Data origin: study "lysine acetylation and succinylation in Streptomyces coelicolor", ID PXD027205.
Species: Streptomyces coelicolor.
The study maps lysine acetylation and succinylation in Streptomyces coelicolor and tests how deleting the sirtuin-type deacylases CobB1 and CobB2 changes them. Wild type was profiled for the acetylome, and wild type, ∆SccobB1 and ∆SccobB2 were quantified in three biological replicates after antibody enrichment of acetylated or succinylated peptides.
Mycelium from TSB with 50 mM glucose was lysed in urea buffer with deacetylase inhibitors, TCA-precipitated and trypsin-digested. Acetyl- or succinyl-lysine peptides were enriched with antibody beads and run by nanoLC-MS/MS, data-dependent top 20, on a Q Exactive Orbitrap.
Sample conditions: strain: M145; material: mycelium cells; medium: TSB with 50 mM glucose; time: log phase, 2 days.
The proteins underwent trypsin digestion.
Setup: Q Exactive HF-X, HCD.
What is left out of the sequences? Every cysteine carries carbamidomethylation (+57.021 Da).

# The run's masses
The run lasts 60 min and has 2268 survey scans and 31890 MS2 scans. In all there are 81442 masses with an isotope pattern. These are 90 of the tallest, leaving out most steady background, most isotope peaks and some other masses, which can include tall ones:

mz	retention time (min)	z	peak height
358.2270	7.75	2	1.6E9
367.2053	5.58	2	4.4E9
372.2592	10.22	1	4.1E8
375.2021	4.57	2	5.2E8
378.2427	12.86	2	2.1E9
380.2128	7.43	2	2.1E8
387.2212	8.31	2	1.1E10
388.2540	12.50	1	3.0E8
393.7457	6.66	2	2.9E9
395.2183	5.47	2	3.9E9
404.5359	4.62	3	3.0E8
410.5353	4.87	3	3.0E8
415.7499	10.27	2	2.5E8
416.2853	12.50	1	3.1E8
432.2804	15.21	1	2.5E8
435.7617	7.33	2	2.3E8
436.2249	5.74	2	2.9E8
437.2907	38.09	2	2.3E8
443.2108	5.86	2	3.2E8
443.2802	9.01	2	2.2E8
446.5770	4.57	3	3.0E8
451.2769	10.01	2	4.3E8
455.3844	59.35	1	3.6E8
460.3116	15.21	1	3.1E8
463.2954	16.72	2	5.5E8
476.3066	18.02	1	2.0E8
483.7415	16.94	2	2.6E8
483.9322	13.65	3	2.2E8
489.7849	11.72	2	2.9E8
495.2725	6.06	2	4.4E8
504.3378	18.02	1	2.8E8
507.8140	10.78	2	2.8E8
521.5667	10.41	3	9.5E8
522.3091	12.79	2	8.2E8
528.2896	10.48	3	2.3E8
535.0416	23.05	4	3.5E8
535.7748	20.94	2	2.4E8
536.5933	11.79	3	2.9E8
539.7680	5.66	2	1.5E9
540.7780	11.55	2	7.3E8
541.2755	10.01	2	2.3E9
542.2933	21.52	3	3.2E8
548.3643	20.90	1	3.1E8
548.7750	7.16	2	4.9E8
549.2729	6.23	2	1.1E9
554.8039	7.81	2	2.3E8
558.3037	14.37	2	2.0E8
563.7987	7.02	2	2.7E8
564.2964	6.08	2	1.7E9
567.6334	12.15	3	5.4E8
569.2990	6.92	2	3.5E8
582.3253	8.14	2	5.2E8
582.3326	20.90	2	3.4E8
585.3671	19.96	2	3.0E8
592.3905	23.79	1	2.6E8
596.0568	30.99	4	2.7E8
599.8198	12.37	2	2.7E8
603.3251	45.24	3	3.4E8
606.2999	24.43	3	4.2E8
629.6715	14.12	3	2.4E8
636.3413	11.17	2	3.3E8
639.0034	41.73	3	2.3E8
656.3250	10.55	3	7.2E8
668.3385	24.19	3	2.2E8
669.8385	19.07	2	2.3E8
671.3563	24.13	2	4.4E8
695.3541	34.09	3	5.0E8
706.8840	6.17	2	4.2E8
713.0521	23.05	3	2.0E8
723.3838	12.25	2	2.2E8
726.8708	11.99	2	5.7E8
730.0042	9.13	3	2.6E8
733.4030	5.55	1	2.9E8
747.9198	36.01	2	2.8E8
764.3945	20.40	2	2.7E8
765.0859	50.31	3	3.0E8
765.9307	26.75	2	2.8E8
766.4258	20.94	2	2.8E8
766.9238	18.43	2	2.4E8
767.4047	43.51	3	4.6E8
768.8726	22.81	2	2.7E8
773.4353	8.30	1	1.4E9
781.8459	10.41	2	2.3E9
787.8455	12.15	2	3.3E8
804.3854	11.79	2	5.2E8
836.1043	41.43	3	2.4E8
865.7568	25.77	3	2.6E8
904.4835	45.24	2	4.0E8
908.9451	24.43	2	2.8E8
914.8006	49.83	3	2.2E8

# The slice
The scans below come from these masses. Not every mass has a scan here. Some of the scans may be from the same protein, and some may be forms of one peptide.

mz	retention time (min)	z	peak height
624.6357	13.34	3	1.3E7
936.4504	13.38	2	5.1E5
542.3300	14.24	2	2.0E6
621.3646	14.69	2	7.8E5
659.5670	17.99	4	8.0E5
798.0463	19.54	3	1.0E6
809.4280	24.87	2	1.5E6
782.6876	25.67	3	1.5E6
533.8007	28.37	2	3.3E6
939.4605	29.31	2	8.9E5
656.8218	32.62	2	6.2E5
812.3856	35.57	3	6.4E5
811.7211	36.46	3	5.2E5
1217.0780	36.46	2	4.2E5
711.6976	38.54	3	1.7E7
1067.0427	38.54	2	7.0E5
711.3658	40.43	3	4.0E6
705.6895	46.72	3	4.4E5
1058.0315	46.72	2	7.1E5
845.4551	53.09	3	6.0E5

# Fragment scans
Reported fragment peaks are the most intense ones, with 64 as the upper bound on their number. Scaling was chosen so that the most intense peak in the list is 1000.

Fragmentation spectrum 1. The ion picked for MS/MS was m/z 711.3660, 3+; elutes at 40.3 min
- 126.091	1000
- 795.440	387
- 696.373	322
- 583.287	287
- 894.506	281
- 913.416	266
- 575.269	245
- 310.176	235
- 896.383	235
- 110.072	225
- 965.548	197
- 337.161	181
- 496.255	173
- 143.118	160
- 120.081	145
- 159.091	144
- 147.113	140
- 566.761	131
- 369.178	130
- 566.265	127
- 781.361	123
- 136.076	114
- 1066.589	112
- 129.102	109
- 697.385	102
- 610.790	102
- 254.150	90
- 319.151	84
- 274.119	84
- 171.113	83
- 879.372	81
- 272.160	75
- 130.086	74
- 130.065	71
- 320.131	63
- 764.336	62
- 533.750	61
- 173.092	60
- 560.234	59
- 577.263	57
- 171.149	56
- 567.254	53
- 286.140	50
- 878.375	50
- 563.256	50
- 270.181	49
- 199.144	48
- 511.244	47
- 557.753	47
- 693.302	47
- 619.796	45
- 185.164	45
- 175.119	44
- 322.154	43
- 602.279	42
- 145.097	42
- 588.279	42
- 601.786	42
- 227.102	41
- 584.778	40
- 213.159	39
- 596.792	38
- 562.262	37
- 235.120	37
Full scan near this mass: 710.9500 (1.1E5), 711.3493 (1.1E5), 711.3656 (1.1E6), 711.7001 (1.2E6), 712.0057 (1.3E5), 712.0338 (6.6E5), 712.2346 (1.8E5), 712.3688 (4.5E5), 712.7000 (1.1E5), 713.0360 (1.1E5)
Putative peptide: QAHPEFADK[Acetyl]TAVVLSWYK
Estimated confidence: high
From: Iron-siderophore binding lipoprotein (SCO0494, Q9RK12)
Assignments: 110.07 -> immonium H, 120.08 -> immonium F, 126.09 -> immonium K(ac)-17, 129.10 -> y1-18, 130.09 -> y1-17, 136.08 -> immonium Y, 143.12 -> immonium K(ac), 145.10 -> int(TA-28), 147.11 -> y1, 159.09 -> immonium W, 171.11 -> int(AV), 171.15 -> int(VV-28), 173.09 -> int(TA), 185.16 -> int(VL-28), 199.14 -> int(VV), 213.16 -> int(VL), 227.10 -> int(PE), 235.12 -> int(HP), 254.15 -> int(K[Acetyl]T-18), 270.18 -> int(AVV), 272.16 -> int(K[Acetyl]T), 274.12 -> int(SW), 286.14 -> int(DK[Acetyl]), 310.18 -> y2, 319.15 -> b3-18, 320.13 -> b3-17, 337.16 -> b3, 496.26 -> y3, 533.75 -> b9^2, 560.23 -> int(PEFAD), 563.26 -> b5, 566.27 -> y4-17, 575.27 -> b10-18^2, 583.29 -> y4, 610.79 -> b11-18^2, 619.80 -> b11^2, 693.30 -> b6-17, 696.37 -> y5, 764.34 -> b7-17, 781.36 -> b7, 795.44 -> y6, 878.38 -> b8-18, 894.51 -> y7, 896.38 -> b8, 965.55 -> y8, 1066.59 -> y9

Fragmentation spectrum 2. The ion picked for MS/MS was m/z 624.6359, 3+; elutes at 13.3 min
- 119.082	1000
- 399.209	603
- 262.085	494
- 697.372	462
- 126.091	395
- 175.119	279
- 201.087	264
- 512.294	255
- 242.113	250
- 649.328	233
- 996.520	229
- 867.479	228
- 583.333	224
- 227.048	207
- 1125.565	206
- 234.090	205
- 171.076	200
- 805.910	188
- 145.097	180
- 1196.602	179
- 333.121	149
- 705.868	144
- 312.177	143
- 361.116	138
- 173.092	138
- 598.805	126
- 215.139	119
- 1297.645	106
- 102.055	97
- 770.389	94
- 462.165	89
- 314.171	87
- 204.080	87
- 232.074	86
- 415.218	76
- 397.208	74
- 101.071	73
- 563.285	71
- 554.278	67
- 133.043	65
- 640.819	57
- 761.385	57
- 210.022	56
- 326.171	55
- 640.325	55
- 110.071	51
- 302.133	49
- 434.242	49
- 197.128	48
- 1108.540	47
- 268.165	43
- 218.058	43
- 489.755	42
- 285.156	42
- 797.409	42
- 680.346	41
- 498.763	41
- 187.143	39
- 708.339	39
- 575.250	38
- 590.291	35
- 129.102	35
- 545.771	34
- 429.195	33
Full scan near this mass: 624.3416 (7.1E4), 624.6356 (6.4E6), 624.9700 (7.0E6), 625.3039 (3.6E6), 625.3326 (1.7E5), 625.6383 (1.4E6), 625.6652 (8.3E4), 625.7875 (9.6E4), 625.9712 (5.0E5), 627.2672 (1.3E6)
Putative peptide: TCAELTAEEK[Acetyl]NAISHR
Estimated confidence: high
From: dITP/XTP pyrophosphatase (SCO2902, Q9S2H9)
Assignments: 102.06 -> immonium E, 110.07 -> immonium H, 126.09 -> immonium K(ac)-17, 133.04 -> immonium C(cam), 145.10 -> int(TA-28), 173.09 -> int(TA), 175.12 -> y1, 187.14 -> int(LT-28), 197.13 -> int(LT-18), 201.09 -> int(AE), 204.08 -> int(CA-28), 215.14 -> int(LT), 232.07 -> int(CA), 234.09 -> a2, 262.09 -> b2, 285.16 -> int(K[Acetyl]N), 302.13 -> int(TAE), 312.18 -> y2, 314.17 -> int(AEL), 333.12 -> b3, 361.12 -> int(CAE), 399.21 -> y3, 415.22 -> int(AELT), 429.20 -> int(EEK[Acetyl]), 434.24 -> y7^2, 462.17 -> b4, 489.76 -> y8-18^2, 498.76 -> y8^2, 512.29 -> y4, 554.28 -> y9-18^2, 563.29 -> y9^2, 575.25 -> b5, 583.33 -> y5, 590.29 -> y10-17^2, 598.81 -> y10^2, 640.33 -> y11-18^2, 640.82 -> y11-17^2, 649.33 -> y11^2, 680.35 -> y6-17, 697.37 -> y6, 705.87 -> y12^2, 761.39 -> y13-18^2, 770.39 -> y13^2, 805.91 -> y14^2, 867.48 -> y7, 996.52 -> y8, 1108.54 -> y9-17, 1125.57 -> y9, 1196.60 -> y10, 1297.65 -> y11

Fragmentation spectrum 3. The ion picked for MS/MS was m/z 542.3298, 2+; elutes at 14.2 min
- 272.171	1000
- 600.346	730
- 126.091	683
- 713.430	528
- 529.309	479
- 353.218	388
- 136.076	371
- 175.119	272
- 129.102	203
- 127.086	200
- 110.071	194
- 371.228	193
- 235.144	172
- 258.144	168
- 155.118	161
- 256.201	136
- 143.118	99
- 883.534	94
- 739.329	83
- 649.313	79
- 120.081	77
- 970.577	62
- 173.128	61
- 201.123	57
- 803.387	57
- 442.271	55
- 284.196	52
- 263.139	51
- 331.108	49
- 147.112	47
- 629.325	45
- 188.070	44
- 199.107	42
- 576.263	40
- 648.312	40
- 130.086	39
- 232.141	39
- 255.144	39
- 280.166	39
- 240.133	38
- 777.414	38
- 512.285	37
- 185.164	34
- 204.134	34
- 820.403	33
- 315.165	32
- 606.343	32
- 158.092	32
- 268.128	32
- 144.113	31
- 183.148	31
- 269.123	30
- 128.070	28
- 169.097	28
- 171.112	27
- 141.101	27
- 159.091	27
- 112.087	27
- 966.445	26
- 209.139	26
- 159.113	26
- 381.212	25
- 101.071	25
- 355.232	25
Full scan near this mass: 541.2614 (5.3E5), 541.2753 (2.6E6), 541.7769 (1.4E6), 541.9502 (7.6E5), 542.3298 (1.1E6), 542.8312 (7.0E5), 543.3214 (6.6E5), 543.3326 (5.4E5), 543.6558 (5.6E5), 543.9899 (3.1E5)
Putative peptide: LSK[Acetyl]IAPTVGR
Estimated confidence: high
From: Iron-siderophore binding lipoprotein (SCO0494, Q9RK12)
Assignments: 112.09 -> immonium R-17, 126.09 -> immonium K(ac)-17, 143.12 -> immonium K(ac), 158.09 -> y1-17, 173.13 -> a2, 175.12 -> y1, 201.12 -> b2, 232.14 -> y2, 240.13 -> int(TVG-18), 258.14 -> int(TVG), 353.22 -> b3-18, 355.23 -> int(K[Acetyl]IA), 371.23 -> b3, 442.27 -> y8^2, 512.29 -> y5-17, 529.31 -> y5, 600.35 -> y6, 713.43 -> y7, 883.53 -> y8

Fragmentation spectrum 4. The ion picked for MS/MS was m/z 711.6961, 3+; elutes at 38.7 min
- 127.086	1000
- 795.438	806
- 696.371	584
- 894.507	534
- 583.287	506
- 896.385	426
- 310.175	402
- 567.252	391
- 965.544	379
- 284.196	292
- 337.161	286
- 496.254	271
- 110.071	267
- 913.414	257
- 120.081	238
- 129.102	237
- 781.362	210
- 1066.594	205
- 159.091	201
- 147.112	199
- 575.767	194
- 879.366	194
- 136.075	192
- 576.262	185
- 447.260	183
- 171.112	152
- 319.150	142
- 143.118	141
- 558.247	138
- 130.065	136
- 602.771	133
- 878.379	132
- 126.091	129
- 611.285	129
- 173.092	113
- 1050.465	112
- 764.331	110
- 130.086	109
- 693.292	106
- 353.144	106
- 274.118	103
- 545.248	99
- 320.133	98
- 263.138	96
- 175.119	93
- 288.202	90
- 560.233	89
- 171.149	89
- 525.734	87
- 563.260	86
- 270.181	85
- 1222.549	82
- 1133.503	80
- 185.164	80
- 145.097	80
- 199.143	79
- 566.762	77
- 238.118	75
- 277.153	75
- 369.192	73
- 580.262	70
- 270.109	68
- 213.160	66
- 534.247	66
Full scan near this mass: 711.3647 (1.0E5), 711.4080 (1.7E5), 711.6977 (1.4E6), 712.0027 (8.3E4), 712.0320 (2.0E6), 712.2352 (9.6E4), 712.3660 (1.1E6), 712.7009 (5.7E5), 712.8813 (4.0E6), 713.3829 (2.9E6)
Relative to scan 1, the neutral mass is about 0.99 Da heavier. Recurring here: that scan's y2, y3, y4, y5, y6, y7, y8 and y9. Moved by the same mass, divided by the ion's charge: scan 1's b9^2 to 534.25.
Putative peptide: QAHPEFADK[Carbamyl]TAVVLSWYK
Estimated confidence: fairly high
From: Iron-siderophore binding lipoprotein (SCO0494, Q9RK12)
Assignments: 110.07 -> immonium H, 120.08 -> immonium F, 129.10 -> y1-18, 130.09 -> y1-17, 136.08 -> immonium Y, 143.12 -> int(AV-28), 145.10 -> int(TA-28), 147.11 -> y1, 159.09 -> immonium W, 171.11 -> int(AV), 171.15 -> int(VV-28), 173.09 -> int(TA), 185.16 -> int(VL-28), 199.14 -> int(VV), 213.16 -> int(VL), 270.18 -> int(AVV), 274.12 -> int(SW), 310.18 -> y2, 319.15 -> b3-18, 320.13 -> b3-17, 337.16 -> b3, 496.25 -> y3, 525.73 -> b9-17^2, 534.25 -> b9^2, 545.25 -> b5-18, 560.23 -> int(PEFAD), 563.26 -> b5, 575.77 -> b10-18^2, 576.26 -> b10-17^2, 583.29 -> y4, 611.29 -> b11-18^2, 693.29 -> b6-17, 696.37 -> y5, 764.33 -> b7-17, 781.36 -> b7, 795.44 -> y6, 878.38 -> b8-18, 879.37 -> b8-17, 894.51 -> y7, 896.39 -> b8, 965.54 -> y8, 1050.47 -> b9-17, 1066.59 -> y9, 1222.55 -> b11-17

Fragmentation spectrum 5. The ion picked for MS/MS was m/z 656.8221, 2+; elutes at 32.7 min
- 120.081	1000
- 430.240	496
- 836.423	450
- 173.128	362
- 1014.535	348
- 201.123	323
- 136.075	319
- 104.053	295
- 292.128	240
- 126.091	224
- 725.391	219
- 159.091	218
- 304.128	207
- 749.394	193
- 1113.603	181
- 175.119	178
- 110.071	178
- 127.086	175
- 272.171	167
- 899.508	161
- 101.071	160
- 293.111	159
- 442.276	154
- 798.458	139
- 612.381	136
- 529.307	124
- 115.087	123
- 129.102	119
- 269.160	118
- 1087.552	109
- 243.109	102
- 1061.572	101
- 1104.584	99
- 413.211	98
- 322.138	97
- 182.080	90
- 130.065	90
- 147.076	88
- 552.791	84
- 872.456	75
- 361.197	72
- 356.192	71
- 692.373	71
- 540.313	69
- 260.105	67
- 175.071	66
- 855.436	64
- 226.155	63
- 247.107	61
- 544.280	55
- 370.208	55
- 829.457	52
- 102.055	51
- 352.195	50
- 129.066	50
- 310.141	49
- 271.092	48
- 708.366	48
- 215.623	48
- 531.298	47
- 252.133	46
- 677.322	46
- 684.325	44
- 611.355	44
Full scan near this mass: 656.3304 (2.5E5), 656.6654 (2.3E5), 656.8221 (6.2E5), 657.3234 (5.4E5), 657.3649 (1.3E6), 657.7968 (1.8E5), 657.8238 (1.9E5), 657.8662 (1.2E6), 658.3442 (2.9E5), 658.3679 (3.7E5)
Putative peptide: unassigned

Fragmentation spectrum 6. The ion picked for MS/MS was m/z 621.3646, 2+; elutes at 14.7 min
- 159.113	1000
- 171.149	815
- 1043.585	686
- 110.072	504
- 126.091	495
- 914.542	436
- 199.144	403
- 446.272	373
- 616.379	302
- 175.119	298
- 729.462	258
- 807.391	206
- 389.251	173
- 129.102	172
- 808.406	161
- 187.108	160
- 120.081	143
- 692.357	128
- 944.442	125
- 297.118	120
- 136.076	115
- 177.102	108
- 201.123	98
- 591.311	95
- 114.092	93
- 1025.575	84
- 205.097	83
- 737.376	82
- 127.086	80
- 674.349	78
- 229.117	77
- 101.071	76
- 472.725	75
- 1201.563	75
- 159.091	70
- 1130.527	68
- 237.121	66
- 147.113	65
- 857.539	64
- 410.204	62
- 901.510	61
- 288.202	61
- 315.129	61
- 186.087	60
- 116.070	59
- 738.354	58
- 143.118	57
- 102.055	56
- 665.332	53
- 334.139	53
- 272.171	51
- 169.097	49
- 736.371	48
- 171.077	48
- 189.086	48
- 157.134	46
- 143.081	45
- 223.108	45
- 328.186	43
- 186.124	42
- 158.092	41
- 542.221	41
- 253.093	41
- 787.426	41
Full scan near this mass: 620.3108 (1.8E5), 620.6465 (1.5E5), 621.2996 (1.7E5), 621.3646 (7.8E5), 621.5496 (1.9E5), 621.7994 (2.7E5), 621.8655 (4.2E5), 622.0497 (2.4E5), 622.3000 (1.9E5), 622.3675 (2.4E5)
Putative peptide: VVEGQLK[Acetyl]GTLR
Estimated confidence: high
From: dITP/XTP pyrophosphatase (SCO2902, Q9S2H9)
Assignments: 101.07 -> immonium Q, 102.06 -> immonium E, 126.09 -> immonium K(ac)-17, 143.12 -> immonium K(ac), 158.09 -> y1-17, 171.15 -> a2, 175.12 -> y1, 186.09 -> int(GQ), 199.14 -> b2, 201.12 -> int(VE-28), 229.12 -> int(VE), 288.20 -> y2, 297.12 -> int(EGQ-18), 315.13 -> int(EGQ), 328.19 -> b3, 389.25 -> y3, 446.27 -> y4, 616.38 -> y5, 729.46 -> y6, 914.54 -> y8, 1025.58 -> y9-18, 1043.59 -> y9

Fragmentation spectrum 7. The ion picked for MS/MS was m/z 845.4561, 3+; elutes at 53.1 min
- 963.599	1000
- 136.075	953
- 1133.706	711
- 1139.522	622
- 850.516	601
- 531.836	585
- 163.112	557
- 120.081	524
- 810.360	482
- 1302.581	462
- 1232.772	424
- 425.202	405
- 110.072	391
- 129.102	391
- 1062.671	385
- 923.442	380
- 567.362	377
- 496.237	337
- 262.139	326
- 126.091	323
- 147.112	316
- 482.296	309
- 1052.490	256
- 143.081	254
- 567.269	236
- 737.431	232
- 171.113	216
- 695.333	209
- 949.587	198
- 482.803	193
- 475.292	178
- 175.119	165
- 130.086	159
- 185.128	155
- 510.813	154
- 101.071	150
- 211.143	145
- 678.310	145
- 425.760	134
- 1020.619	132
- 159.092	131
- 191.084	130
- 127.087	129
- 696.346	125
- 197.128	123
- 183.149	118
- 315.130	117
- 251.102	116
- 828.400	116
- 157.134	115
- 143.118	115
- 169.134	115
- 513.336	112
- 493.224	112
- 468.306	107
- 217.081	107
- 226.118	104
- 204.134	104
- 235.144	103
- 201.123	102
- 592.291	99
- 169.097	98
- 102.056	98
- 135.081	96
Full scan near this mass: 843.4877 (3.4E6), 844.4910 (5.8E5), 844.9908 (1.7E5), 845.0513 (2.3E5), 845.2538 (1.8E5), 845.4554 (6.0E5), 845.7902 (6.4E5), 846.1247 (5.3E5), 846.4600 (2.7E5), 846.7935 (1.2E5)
Putative peptide: IAALRPDLIVAVYSEIDQAAYDK
Estimated confidence: high
From: Iron-siderophore binding lipoprotein (SCO0494, Q9RK12)
Assignments: 101.07 -> immonium Q, 102.06 -> immonium E, 129.10 -> y1-18, 130.09 -> y1-17, 136.08 -> immonium Y, 143.08 -> int(AA), 143.12 -> int(VA-28), 147.11 -> y1, 157.13 -> a2, 171.11 -> int(VA), 185.13 -> b2, 217.08 -> int(SE), 251.10 -> int(YS), 262.14 -> y2, 315.13 -> int(DQA), 425.20 -> y3, 425.76 -> b8^2, 482.30 -> b9^2, 496.24 -> y4, 531.84 -> b10^2, 567.27 -> y5, 567.36 -> b11^2, 678.31 -> y6-17, 695.33 -> y6, 737.43 -> b7, 810.36 -> y7, 850.52 -> b8, 923.44 -> y8, 963.60 -> b9, 1052.49 -> y9, 1062.67 -> b10, 1133.71 -> b11, 1139.52 -> y10, 1232.77 -> b12, 1302.58 -> y11

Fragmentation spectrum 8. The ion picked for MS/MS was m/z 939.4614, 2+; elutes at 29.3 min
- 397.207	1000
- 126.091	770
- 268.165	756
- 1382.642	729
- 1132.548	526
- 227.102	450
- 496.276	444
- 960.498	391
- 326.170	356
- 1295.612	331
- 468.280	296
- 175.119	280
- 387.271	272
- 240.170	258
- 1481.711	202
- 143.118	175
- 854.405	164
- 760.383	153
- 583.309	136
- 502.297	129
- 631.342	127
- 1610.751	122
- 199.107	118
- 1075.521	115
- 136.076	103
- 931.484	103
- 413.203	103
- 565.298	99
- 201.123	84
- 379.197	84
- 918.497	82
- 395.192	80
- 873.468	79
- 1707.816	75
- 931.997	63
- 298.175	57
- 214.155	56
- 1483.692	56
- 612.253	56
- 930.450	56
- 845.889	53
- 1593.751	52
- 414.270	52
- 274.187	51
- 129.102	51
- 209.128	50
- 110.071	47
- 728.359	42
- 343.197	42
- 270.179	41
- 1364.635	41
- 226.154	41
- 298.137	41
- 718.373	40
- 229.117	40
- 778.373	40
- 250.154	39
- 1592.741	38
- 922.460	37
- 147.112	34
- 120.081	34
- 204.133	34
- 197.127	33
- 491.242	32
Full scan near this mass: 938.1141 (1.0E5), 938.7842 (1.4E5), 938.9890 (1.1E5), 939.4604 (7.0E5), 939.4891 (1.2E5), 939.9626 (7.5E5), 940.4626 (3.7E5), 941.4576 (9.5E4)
Putative peptide: K[Acetyl]PEVSYGDSIEEDLVR
Estimated confidence: high
From: RNA nucleotidyltransferase (SCO3896, Q9X8T2)
Assignments: 126.09 -> immonium K(ac)-17, 136.08 -> immonium Y, 143.12 -> a1, 175.12 -> y1, 199.11 -> int(PE-28), 201.12 -> int(SI), 227.10 -> int(PE), 229.12 -> int(EV), 240.17 -> a2, 250.15 -> b2-18, 268.17 -> b2, 274.19 -> y2, 326.17 -> int(PEV), 379.20 -> b3-18, 387.27 -> y3, 397.21 -> b3, 413.20 -> int(PEVS), 468.28 -> a4, 496.28 -> b4, 502.30 -> y4, 565.30 -> b5-18, 583.31 -> b5, 631.34 -> y5, 728.36 -> b6-18, 760.38 -> y6, 845.89 -> y15-17^2, 854.41 -> y15^2, 873.47 -> y7, 930.45 -> prec-18^2, 960.50 -> y8, 1075.52 -> y9, 1132.55 -> y10, 1295.61 -> y11, 1364.64 -> y12-18, 1382.64 -> y12, 1481.71 -> y13, 1592.74 -> y14-18, 1593.75 -> y14-18+i, 1610.75 -> y14, 1707.82 -> y15

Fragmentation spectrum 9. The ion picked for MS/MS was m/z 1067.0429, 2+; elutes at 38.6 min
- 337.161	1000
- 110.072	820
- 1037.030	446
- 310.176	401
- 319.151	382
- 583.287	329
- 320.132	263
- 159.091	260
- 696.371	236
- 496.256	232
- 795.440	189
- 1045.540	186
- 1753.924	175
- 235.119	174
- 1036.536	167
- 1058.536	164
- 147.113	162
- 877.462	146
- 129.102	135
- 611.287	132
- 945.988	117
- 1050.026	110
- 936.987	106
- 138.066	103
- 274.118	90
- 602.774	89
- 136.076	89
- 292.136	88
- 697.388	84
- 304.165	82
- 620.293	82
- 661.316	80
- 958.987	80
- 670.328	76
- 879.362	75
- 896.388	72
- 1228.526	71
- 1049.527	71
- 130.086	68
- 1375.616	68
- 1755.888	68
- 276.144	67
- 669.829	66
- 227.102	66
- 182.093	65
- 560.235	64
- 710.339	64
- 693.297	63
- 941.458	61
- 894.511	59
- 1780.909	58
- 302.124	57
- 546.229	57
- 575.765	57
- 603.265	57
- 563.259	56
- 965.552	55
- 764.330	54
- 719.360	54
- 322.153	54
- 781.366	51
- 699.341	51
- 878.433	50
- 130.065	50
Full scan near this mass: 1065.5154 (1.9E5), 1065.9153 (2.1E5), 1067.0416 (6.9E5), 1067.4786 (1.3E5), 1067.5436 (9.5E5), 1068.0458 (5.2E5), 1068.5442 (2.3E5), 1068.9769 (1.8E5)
Same neutral mass as scan 4, at another charge and at about the same time. Recurring here: scan 4's y1, y2, y3, y4, y5, y6, y7 and y8.
Putative peptide: QAHPEFADK[Carbamyl]TAVVLSWYK
Estimated confidence: fairly high
From: Iron-siderophore binding lipoprotein (SCO0494, Q9RK12)
Assignments: 110.07 -> immonium H, 129.10 -> y1-18, 130.09 -> y1-17, 136.08 -> immonium Y, 147.11 -> y1, 159.09 -> immonium W, 182.09 -> b2-18, 227.10 -> int(PE), 235.12 -> int(HP), 274.12 -> int(SW), 310.18 -> y2, 319.15 -> b3-18, 320.13 -> b3-17, 337.16 -> b3, 496.26 -> y3, 546.23 -> b5-17, 560.24 -> int(PEFAD), 563.26 -> b5, 575.77 -> b10-18^2, 583.29 -> y4, 611.29 -> b11-18^2, 620.29 -> b11^2, 661.32 -> b12-17^2, 669.83 -> b12^2, 670.33 -> b12^2+i, 693.30 -> b6-17, 696.37 -> y5, 719.36 -> b13^2, 764.33 -> b7-17, 781.37 -> b7, 795.44 -> y6, 879.36 -> b8-17, 894.51 -> y7, 896.39 -> b8, 958.99 -> y16-17^2, 965.55 -> y8, 1058.54 -> prec-17^2

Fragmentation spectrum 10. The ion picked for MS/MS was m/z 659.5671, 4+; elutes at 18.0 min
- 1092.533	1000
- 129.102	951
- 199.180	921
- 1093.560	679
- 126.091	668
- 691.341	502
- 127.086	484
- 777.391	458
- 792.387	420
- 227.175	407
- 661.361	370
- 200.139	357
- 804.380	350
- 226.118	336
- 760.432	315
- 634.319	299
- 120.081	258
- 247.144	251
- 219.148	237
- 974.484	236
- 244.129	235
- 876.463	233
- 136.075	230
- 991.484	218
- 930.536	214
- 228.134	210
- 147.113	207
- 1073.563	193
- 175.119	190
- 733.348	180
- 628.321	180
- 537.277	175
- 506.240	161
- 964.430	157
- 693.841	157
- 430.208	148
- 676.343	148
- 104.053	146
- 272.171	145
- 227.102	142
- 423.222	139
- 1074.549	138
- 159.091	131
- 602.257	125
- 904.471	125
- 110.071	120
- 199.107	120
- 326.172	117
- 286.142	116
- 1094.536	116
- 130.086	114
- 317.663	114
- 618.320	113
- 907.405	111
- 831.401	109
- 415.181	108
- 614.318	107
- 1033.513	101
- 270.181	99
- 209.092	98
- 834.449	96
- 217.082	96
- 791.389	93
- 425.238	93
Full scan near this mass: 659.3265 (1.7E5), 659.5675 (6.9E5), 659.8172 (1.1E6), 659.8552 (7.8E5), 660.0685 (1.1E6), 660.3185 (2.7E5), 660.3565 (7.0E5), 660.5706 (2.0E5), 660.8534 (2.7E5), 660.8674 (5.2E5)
Putative peptide: DKWGDTKPEVVMK[Acetyl]NGDTGPNFEK with an M+1 precursor
Estimated confidence: low
Runners-up: DKWGDTKPEVVMK[Acetyl]N[Deamidated]GDTGPNFEK (low)
The 1 Da shift has two readings: isotope or deamidation.
From: Iron-siderophore binding lipoprotein (SCO0494, Q9RK12)
Assignments (first sequence): 104.05 -> immonium M, 120.08 -> immonium F, 126.09 -> immonium K(ac)-17, 129.10 -> y1-18, 130.09 -> y1-17, 147.11 -> y1, 159.09 -> immonium W, 226.12 -> b2-18, 227.10 -> b2-17, 244.13 -> b2, 317.66 -> y5^2, 326.17 -> int(PEV), 423.22 -> y3, 425.24 -> int(PEVV), 430.21 -> b3, 602.26 -> b5, 628.32 -> b11^2, 634.32 -> y5, 691.34 -> y6, 693.84 -> b12^2, 792.39 -> y7, 831.40 -> b7, 907.41 -> y8, 964.43 -> y9

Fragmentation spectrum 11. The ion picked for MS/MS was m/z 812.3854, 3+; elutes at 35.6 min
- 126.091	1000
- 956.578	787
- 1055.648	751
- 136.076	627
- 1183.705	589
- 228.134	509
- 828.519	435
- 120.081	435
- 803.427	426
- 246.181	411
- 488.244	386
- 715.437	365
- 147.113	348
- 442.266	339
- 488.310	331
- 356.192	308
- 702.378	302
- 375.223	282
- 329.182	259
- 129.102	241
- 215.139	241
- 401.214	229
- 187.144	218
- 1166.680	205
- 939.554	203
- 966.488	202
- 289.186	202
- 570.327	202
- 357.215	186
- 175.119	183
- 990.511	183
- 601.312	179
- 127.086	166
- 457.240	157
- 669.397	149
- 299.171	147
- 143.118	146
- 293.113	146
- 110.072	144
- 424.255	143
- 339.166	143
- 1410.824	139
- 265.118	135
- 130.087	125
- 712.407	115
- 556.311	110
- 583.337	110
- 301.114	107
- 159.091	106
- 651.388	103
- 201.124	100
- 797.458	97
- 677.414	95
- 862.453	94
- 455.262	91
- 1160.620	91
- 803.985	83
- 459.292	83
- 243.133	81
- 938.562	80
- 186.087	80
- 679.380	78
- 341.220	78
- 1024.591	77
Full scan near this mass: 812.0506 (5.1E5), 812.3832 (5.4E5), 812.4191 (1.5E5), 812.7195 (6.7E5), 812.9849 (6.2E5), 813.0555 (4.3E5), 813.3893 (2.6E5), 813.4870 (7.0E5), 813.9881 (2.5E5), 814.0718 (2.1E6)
Putative peptide: YETEIDK[Acetyl]VAGGDFYTTLSPER with an M+2 precursor
Estimated confidence: fairly high
From: Iron-siderophore binding lipoprotein (SCO0494, Q9RK12)
Assignments: 120.08 -> immonium F, 126.09 -> immonium K(ac)-17, 136.08 -> immonium Y, 143.12 -> immonium K(ac), 175.12 -> y1, 186.09 -> int(AGG), 228.13 -> int(VAG), 265.12 -> a2, 293.11 -> b2, 301.11 -> int(AGGD), 341.22 -> int(K[Acetyl]VA), 401.21 -> y3, 488.24 -> y4, 702.38 -> y6, 803.43 -> y7, 966.49 -> y8

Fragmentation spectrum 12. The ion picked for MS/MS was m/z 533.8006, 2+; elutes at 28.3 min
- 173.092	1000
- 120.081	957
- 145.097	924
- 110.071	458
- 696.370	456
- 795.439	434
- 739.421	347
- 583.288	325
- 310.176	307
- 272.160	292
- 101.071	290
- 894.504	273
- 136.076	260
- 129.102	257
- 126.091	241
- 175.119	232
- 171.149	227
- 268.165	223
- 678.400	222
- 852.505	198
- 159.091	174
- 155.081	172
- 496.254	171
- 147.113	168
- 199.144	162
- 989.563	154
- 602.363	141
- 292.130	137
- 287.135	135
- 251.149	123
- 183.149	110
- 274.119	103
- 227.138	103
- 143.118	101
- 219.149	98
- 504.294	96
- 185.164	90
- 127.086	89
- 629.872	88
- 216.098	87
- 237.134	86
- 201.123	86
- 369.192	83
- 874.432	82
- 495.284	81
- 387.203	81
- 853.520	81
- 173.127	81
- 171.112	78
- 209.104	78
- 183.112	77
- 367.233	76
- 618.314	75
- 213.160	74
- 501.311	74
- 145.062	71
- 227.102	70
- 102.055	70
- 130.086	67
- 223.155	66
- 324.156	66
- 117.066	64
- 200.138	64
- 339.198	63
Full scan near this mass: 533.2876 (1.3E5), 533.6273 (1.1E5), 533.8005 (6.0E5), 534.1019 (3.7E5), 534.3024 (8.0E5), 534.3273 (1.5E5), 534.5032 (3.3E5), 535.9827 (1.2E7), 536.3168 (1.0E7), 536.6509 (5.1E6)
Compared with scan 1, this peptide measures about 1065.49 Da lighter. Shared peaks include that scan's y1, y2, y3, y4, y5, y6 and y7.
Putative peptide: TAVVLSWYK
Estimated confidence: high
From: Iron-siderophore binding lipoprotein (SCO0494, Q9RK12)
Assignments: 129.10 -> y1-18, 130.09 -> y1-17, 136.08 -> immonium Y, 143.12 -> int(AV-28), 145.10 -> a2, 147.11 -> y1, 155.08 -> b2-18, 159.09 -> immonium W, 171.11 -> int(AV), 171.15 -> int(VV-28), 173.09 -> b2, 173.13 -> int(LS-28), 183.11 -> int(LS-18), 185.16 -> int(VL-28), 199.14 -> int(VV), 201.12 -> int(LS), 213.16 -> int(VL), 272.16 -> b3, 274.12 -> int(SW), 310.18 -> y2, 369.19 -> int(LSW-18), 387.20 -> int(LSW), 496.25 -> y3, 583.29 -> y4, 696.37 -> y5, 795.44 -> y6, 894.50 -> y7

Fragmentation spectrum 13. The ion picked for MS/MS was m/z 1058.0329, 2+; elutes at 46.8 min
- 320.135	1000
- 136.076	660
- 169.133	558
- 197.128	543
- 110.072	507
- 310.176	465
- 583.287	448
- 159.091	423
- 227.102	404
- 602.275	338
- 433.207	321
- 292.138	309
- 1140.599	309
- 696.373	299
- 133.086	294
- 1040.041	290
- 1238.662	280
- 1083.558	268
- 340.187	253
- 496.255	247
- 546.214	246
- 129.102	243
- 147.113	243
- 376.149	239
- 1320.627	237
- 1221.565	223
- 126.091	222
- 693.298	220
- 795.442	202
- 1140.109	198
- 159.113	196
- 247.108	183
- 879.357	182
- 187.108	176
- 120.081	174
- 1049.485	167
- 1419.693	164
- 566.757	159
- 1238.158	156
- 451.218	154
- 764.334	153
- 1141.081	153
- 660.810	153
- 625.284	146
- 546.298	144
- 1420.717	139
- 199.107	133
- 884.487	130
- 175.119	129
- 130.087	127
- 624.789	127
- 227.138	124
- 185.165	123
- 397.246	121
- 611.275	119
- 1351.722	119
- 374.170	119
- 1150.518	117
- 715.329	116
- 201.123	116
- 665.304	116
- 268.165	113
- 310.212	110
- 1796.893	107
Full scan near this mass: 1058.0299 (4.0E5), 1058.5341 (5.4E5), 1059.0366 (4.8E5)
Compared with scan 1, the neutral mass is about 17.02 Da lighter. The peaks in common include that scan's y1, y2, y3, y4, y5 and y6. Moved by the same mass, divided by the ion's charge: scan 1's b3 to 320.14, b7 to 764.33, b8 to 879.36, b11^2 to 611.28.
Putative peptide: [Gln->pyro-Glu]-QAHPEFADK[Acetyl]TAVVLSWYK
Estimated confidence: high
From: Iron-siderophore binding lipoprotein (SCO0494, Q9RK12)
Assignments: 110.07 -> immonium H, 120.08 -> immonium F, 126.09 -> immonium K(ac)-17, 129.10 -> y1-18, 130.09 -> y1-17, 136.08 -> immonium Y, 147.11 -> y1, 159.09 -> immonium W, 199.11 -> int(PE-28), 201.12 -> int(LS), 227.10 -> int(PE), 292.14 -> a3, 310.18 -> y2, 320.14 -> b3, 374.17 -> int(PEF), 496.26 -> y3, 566.76 -> b10-18^2, 583.29 -> y4, 602.28 -> b11-18^2, 611.28 -> b11^2, 660.81 -> b12^2, 665.30 -> a6, 693.30 -> b6, 696.37 -> y5, 764.33 -> b7, 795.44 -> y6, 879.36 -> b8, 1150.52 -> b10, 1221.57 -> b11, 1320.63 -> b12, 1351.72 -> y11, 1419.69 -> b13

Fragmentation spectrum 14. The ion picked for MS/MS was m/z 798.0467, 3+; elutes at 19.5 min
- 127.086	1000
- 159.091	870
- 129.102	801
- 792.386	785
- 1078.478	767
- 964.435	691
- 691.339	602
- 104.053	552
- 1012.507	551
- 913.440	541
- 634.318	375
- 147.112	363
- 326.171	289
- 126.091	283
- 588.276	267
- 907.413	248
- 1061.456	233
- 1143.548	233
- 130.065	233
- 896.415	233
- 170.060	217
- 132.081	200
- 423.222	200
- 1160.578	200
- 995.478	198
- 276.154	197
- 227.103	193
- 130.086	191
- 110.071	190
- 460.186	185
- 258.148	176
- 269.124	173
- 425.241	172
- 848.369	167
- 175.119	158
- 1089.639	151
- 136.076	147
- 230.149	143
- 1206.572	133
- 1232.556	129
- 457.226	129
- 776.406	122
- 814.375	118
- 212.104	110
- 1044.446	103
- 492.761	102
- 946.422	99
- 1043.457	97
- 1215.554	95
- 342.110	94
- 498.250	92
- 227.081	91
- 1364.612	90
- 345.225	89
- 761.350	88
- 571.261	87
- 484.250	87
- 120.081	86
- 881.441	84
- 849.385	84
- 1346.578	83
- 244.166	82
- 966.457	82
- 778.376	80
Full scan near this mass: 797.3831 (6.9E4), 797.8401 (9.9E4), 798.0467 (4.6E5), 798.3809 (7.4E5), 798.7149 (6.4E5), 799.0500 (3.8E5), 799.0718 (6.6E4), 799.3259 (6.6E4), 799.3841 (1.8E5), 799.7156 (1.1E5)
Putative peptide: WGDTKPEVVMK[Acetyl]NGDTGPNFEK with an M+1 precursor
Estimated confidence: high
From: Iron-siderophore binding lipoprotein (SCO0494, Q9RK12)
Assignments: 104.05 -> immonium M, 120.08 -> immonium F, 126.09 -> immonium K(ac)-17, 129.10 -> y1-18, 130.09 -> y1-17, 147.11 -> y1, 159.09 -> immonium W, 212.10 -> int(PN), 227.10 -> int(PE), 230.15 -> int(TK), 269.12 -> int(GPN), 276.15 -> y2, 326.17 -> int(PEV), 423.22 -> y3, 425.24 -> int(PEVV), 457.23 -> b8^2, 460.19 -> b4, 588.28 -> b5, 634.32 -> y5, 691.34 -> y6, 792.39 -> y7, 814.38 -> b7, 896.42 -> b8-17, 907.41 -> y8, 913.44 -> b8, 946.42 -> y9-18, 964.44 -> y9, 995.48 -> b9-17, 1012.51 -> b9, 1061.46 -> y10-17, 1078.48 -> y10, 1143.55 -> b10

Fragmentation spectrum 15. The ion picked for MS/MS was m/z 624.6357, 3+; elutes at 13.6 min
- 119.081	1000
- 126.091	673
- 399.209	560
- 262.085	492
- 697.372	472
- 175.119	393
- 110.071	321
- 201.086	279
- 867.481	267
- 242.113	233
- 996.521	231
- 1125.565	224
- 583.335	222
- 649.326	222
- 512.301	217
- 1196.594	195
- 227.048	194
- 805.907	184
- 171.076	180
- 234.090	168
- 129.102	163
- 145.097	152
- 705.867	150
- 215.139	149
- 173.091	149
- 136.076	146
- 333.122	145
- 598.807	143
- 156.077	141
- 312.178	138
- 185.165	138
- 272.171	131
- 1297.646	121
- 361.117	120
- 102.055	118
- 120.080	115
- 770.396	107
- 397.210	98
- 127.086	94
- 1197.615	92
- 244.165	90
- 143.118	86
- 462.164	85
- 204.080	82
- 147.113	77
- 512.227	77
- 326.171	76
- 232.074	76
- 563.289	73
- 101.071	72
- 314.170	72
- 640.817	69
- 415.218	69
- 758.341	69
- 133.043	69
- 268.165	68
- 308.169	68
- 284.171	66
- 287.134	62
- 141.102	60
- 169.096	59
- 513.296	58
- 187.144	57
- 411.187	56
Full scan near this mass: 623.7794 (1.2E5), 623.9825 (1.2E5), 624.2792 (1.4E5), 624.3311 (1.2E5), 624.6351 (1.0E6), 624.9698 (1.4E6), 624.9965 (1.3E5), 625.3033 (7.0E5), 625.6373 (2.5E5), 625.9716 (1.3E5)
Same precursor as scan 2 and at about the same time. The peaks in common include scan 2's y9^2, y10, y10^2, y11, y11^2, y12^2, y13^2 and y14^2.
Putative peptide: TCAELTAEEK[Acetyl]NAISHR
Estimated confidence: high
From: dITP/XTP pyrophosphatase (SCO2902, Q9S2H9)
Assignments: 102.06 -> immonium E, 110.07 -> immonium H, 126.09 -> immonium K(ac)-17, 133.04 -> immonium C(cam), 143.12 -> immonium K(ac), 145.10 -> int(TA-28), 173.09 -> int(TA), 175.12 -> y1, 187.14 -> int(LT-28), 201.09 -> int(AE), 204.08 -> int(CA-28), 215.14 -> int(LT), 232.07 -> int(CA), 234.09 -> a2, 262.09 -> b2, 312.18 -> y2, 314.17 -> int(AEL), 333.12 -> b3, 361.12 -> int(CAE), 399.21 -> y3, 415.22 -> int(AELT), 462.16 -> b4, 563.29 -> y9^2, 583.34 -> y5, 598.81 -> y10^2, 640.82 -> y11-17^2, 649.33 -> y11^2, 697.37 -> y6, 705.87 -> y12^2, 770.40 -> y13^2, 805.91 -> y14^2, 867.48 -> y7, 996.52 -> y8, 1125.57 -> y9, 1196.59 -> y10, 1297.65 -> y11

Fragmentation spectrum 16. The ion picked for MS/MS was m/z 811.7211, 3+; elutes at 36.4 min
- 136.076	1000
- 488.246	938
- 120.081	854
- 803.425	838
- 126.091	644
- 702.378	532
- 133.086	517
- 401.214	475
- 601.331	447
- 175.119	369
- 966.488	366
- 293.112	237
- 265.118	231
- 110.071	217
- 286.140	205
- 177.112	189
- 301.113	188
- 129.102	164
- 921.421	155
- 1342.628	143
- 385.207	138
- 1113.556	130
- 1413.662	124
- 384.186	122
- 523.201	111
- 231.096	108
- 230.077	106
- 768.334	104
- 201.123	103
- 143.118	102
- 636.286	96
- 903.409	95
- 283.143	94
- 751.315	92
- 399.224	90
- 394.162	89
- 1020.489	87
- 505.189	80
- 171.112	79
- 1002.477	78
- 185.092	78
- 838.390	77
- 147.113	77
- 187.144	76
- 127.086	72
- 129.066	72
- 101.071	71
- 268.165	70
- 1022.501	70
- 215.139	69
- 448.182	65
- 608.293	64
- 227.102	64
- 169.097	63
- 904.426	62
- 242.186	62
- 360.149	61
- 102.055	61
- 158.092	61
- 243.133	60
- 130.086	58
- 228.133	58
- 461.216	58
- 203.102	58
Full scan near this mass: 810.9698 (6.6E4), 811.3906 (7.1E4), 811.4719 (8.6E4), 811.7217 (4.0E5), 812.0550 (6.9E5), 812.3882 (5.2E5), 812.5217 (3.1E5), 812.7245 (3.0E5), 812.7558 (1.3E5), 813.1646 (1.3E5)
Putative peptide: YETEIDK[Acetyl]VAGGDFYTTLSPER
Estimated confidence: high
From: Iron-siderophore binding lipoprotein (SCO0494, Q9RK12)
Assignments: 101.07 -> int(AG-28), 102.06 -> immonium E, 120.08 -> immonium F, 126.09 -> immonium K(ac)-17, 129.07 -> int(AG), 136.08 -> immonium Y, 143.12 -> immonium K(ac), 158.09 -> y1-17, 171.11 -> int(VA), 175.12 -> y1, 185.09 -> int(SP), 187.14 -> int(TL-28), 201.12 -> int(LS), 203.10 -> int(TT), 215.14 -> int(TL), 227.10 -> int(PE), 228.13 -> int(VAG), 230.08 -> int(GGD), 231.10 -> int(ET), 243.13 -> int(EI), 265.12 -> a2, 286.14 -> int(DK[Acetyl]), 293.11 -> b2, 301.11 -> int(AGGD), 384.19 -> y3-17, 385.21 -> int(DK[Acetyl]V), 394.16 -> b3, 399.22 -> int(IDK[Acetyl]), 401.21 -> y3, 461.22 -> b7^2, 488.25 -> y4, 505.19 -> b4-18, 523.20 -> b4, 601.33 -> y5, 608.29 -> a5, 636.29 -> b5, 702.38 -> y6, 751.32 -> b6, 803.43 -> y7, 903.41 -> b7-18, 921.42 -> b7, 966.49 -> y8, 1002.48 -> b8-18, 1020.49 -> b8, 1113.56 -> y9, 1342.63 -> y12, 1413.66 -> y13

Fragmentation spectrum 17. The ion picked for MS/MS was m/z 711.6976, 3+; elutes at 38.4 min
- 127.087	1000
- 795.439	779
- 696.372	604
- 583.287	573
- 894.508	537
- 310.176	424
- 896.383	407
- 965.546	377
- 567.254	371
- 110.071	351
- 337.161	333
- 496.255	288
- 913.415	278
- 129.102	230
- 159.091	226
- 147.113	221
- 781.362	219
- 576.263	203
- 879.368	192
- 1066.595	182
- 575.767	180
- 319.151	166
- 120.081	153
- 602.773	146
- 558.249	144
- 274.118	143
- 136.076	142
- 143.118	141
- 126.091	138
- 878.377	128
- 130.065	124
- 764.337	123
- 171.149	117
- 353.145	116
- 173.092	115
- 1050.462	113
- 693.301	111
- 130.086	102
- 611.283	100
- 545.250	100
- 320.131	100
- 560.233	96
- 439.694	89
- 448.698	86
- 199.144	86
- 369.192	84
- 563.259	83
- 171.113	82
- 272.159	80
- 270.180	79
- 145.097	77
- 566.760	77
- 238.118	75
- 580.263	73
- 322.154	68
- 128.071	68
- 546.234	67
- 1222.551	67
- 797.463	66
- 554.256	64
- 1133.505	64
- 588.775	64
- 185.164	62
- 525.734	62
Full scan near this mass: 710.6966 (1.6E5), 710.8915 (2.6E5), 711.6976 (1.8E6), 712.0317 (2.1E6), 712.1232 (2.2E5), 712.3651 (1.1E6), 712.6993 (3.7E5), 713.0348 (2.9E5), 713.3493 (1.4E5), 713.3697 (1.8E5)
The same neutral mass as scan 9, at another charge and at about the same time. The peaks in common include scan 9's y1, y2, y3, y4, y5, y6, y7 and y8.
Putative peptide: QAHPEFADK[Carbamyl]TAVVLSWYK
Estimated confidence: fairly high
From: Iron-siderophore binding lipoprotein (SCO0494, Q9RK12)
Assignments: 110.07 -> immonium H, 120.08 -> immonium F, 129.10 -> y1-18, 130.09 -> y1-17, 136.08 -> immonium Y, 143.12 -> int(AV-28), 145.10 -> int(TA-28), 147.11 -> y1, 159.09 -> immonium W, 171.11 -> int(AV), 171.15 -> int(VV-28), 173.09 -> int(TA), 199.14 -> int(VV), 270.18 -> int(AVV), 272.16 -> int(TAV), 274.12 -> int(SW), 310.18 -> y2, 319.15 -> b3-18, 320.13 -> b3-17, 337.16 -> b3, 439.69 -> b8-18^2, 448.70 -> b8^2, 496.26 -> y3, 525.73 -> b9-17^2, 545.25 -> b5-18, 546.23 -> b5-17, 560.23 -> int(PEFAD), 563.26 -> b5, 575.77 -> b10-18^2, 576.26 -> b10-17^2, 583.29 -> y4, 611.28 -> b11-18^2, 693.30 -> b6-17, 696.37 -> y5, 764.34 -> b7-17, 781.36 -> b7, 795.44 -> y6, 878.38 -> b8-18, 879.37 -> b8-17, 894.51 -> y7, 896.38 -> b8, 965.55 -> y8, 1050.46 -> b9-17, 1066.60 -> y9, 1222.55 -> b11-17

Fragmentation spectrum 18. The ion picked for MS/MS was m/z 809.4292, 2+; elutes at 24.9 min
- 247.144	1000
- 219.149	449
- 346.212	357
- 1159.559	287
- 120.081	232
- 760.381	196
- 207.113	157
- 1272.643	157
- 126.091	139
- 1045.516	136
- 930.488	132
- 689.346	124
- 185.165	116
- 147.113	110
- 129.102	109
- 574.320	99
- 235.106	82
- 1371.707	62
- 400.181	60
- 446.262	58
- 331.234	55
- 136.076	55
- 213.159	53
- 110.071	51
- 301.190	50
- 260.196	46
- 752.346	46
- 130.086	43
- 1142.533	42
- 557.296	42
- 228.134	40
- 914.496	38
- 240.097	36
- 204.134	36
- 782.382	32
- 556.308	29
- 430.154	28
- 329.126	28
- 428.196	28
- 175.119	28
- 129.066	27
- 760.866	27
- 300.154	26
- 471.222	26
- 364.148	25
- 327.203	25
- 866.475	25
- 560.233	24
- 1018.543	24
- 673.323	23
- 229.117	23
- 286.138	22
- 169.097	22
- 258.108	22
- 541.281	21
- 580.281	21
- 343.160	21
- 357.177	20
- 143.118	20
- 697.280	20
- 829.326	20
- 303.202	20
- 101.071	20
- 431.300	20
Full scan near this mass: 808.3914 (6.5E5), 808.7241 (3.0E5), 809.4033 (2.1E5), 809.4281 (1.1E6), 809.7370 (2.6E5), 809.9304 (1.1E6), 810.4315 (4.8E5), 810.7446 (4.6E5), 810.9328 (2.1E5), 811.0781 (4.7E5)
Putative peptide: VFVINDK[Acetyl]ADQDALK
Estimated confidence: high
From: Iron-siderophore binding lipoprotein (SCO0494, Q9RK12)
Assignments: 101.07 -> immonium Q, 120.08 -> immonium F, 126.09 -> immonium K(ac)-17, 129.10 -> y1-18, 130.09 -> y1-17, 143.12 -> immonium K(ac), 147.11 -> y1, 185.17 -> int(VI-28), 213.16 -> int(VI), 219.15 -> a2, 228.13 -> int(IN), 247.14 -> b2, 260.20 -> y2, 286.14 -> int(DK[Acetyl]), 300.15 -> int(DAL), 327.20 -> int(VIN), 331.23 -> y3, 343.16 -> int(IND), 346.21 -> b3, 357.18 -> int(DK[Acetyl]A), 400.18 -> int(NDK[Acetyl]), 430.15 -> int(ADQD), 446.26 -> y4, 471.22 -> int(NDK[Acetyl]A), 556.31 -> b5-17, 557.30 -> y5-17, 574.32 -> y5, 580.28 -> y10^2, 689.35 -> y6, 760.38 -> y7, 930.49 -> y8, 1045.52 -> y9, 1142.53 -> y10-17, 1159.56 -> y10, 1272.64 -> y11, 1371.71 -> y12

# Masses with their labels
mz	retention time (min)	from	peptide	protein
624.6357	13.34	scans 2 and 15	TCAELTAEEK[Acetyl]NAISHR	SCO2902
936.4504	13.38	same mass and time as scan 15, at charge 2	TCAELTAEEK[Acetyl]NAISHR	SCO2902
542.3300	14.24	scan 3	LSK[Acetyl]IAPTVGR	Iron-siderophore binding lipoprotein (Q9RK12)
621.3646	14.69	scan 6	VVEGQLK[Acetyl]GTLR	SCO2902
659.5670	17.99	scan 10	DKWGDTKPEVVMK[Acetyl]NGDTGPNFEK with an M+1 precursor (uncertain)	Iron-siderophore binding lipoprotein (Q9RK12)
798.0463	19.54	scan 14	WGDTKPEVVMK[Acetyl]NGDTGPNFEK with an M+1 precursor	Iron-siderophore binding lipoprotein (Q9RK12)
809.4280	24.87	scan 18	VFVINDK[Acetyl]ADQDALK	Iron-siderophore binding lipoprotein (Q9RK12)
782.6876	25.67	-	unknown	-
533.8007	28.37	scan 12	TAVVLSWYK	Iron-siderophore binding lipoprotein (Q9RK12)
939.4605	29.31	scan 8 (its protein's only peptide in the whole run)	K[Acetyl]PEVSYGDSIEEDLVR	RNA nucleotidyltransferase (Q9X8T2) (rests on one peptide)
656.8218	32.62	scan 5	unknown	-
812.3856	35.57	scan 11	YETEIDK[Acetyl]VAGGDFYTTLSPER with an M+2 precursor	Iron-siderophore binding lipoprotein (Q9RK12)
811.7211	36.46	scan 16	YETEIDK[Acetyl]VAGGDFYTTLSPER	Iron-siderophore binding lipoprotein (Q9RK12)
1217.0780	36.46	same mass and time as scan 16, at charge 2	YETEIDK[Acetyl]VAGGDFYTTLSPER	Iron-siderophore binding lipoprotein (Q9RK12)
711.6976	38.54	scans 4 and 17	QAHPEFADK[Carbamyl]TAVVLSWYK	Iron-siderophore binding lipoprotein (Q9RK12)
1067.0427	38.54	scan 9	QAHPEFADK[Carbamyl]TAVVLSWYK	Iron-siderophore binding lipoprotein (Q9RK12)
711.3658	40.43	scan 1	QAHPEFADK[Acetyl]TAVVLSWYK	Iron-siderophore binding lipoprotein (Q9RK12)
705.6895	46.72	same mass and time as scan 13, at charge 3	[Gln->pyro-Glu]-QAHPEFADK[Acetyl]TAVVLSWYK	Iron-siderophore binding lipoprotein (Q9RK12)
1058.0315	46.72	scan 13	[Gln->pyro-Glu]-QAHPEFADK[Acetyl]TAVVLSWYK	Iron-siderophore binding lipoprotein (Q9RK12)
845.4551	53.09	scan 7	IAALRPDLIVAVYSEIDQAAYDK	Iron-siderophore binding lipoprotein (Q9RK12)

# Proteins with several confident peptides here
- Scans 1, 3, 4, 7, 9, 10, 11, 12, 13, 14, 16, 17 and 18: 8 peptides of Iron-siderophore binding lipoprotein (SCO0494, Q9RK12). These scans cover residues 117-172, 217-234, 257-277 and 286-299 of its 350 residues.
- Scans 2, 6 and 15: 2 peptides of dITP/XTP pyrophosphatase (SCO2902, Q9S2H9). These scans cover residues 136-146 and 169-184 of its 200 residues.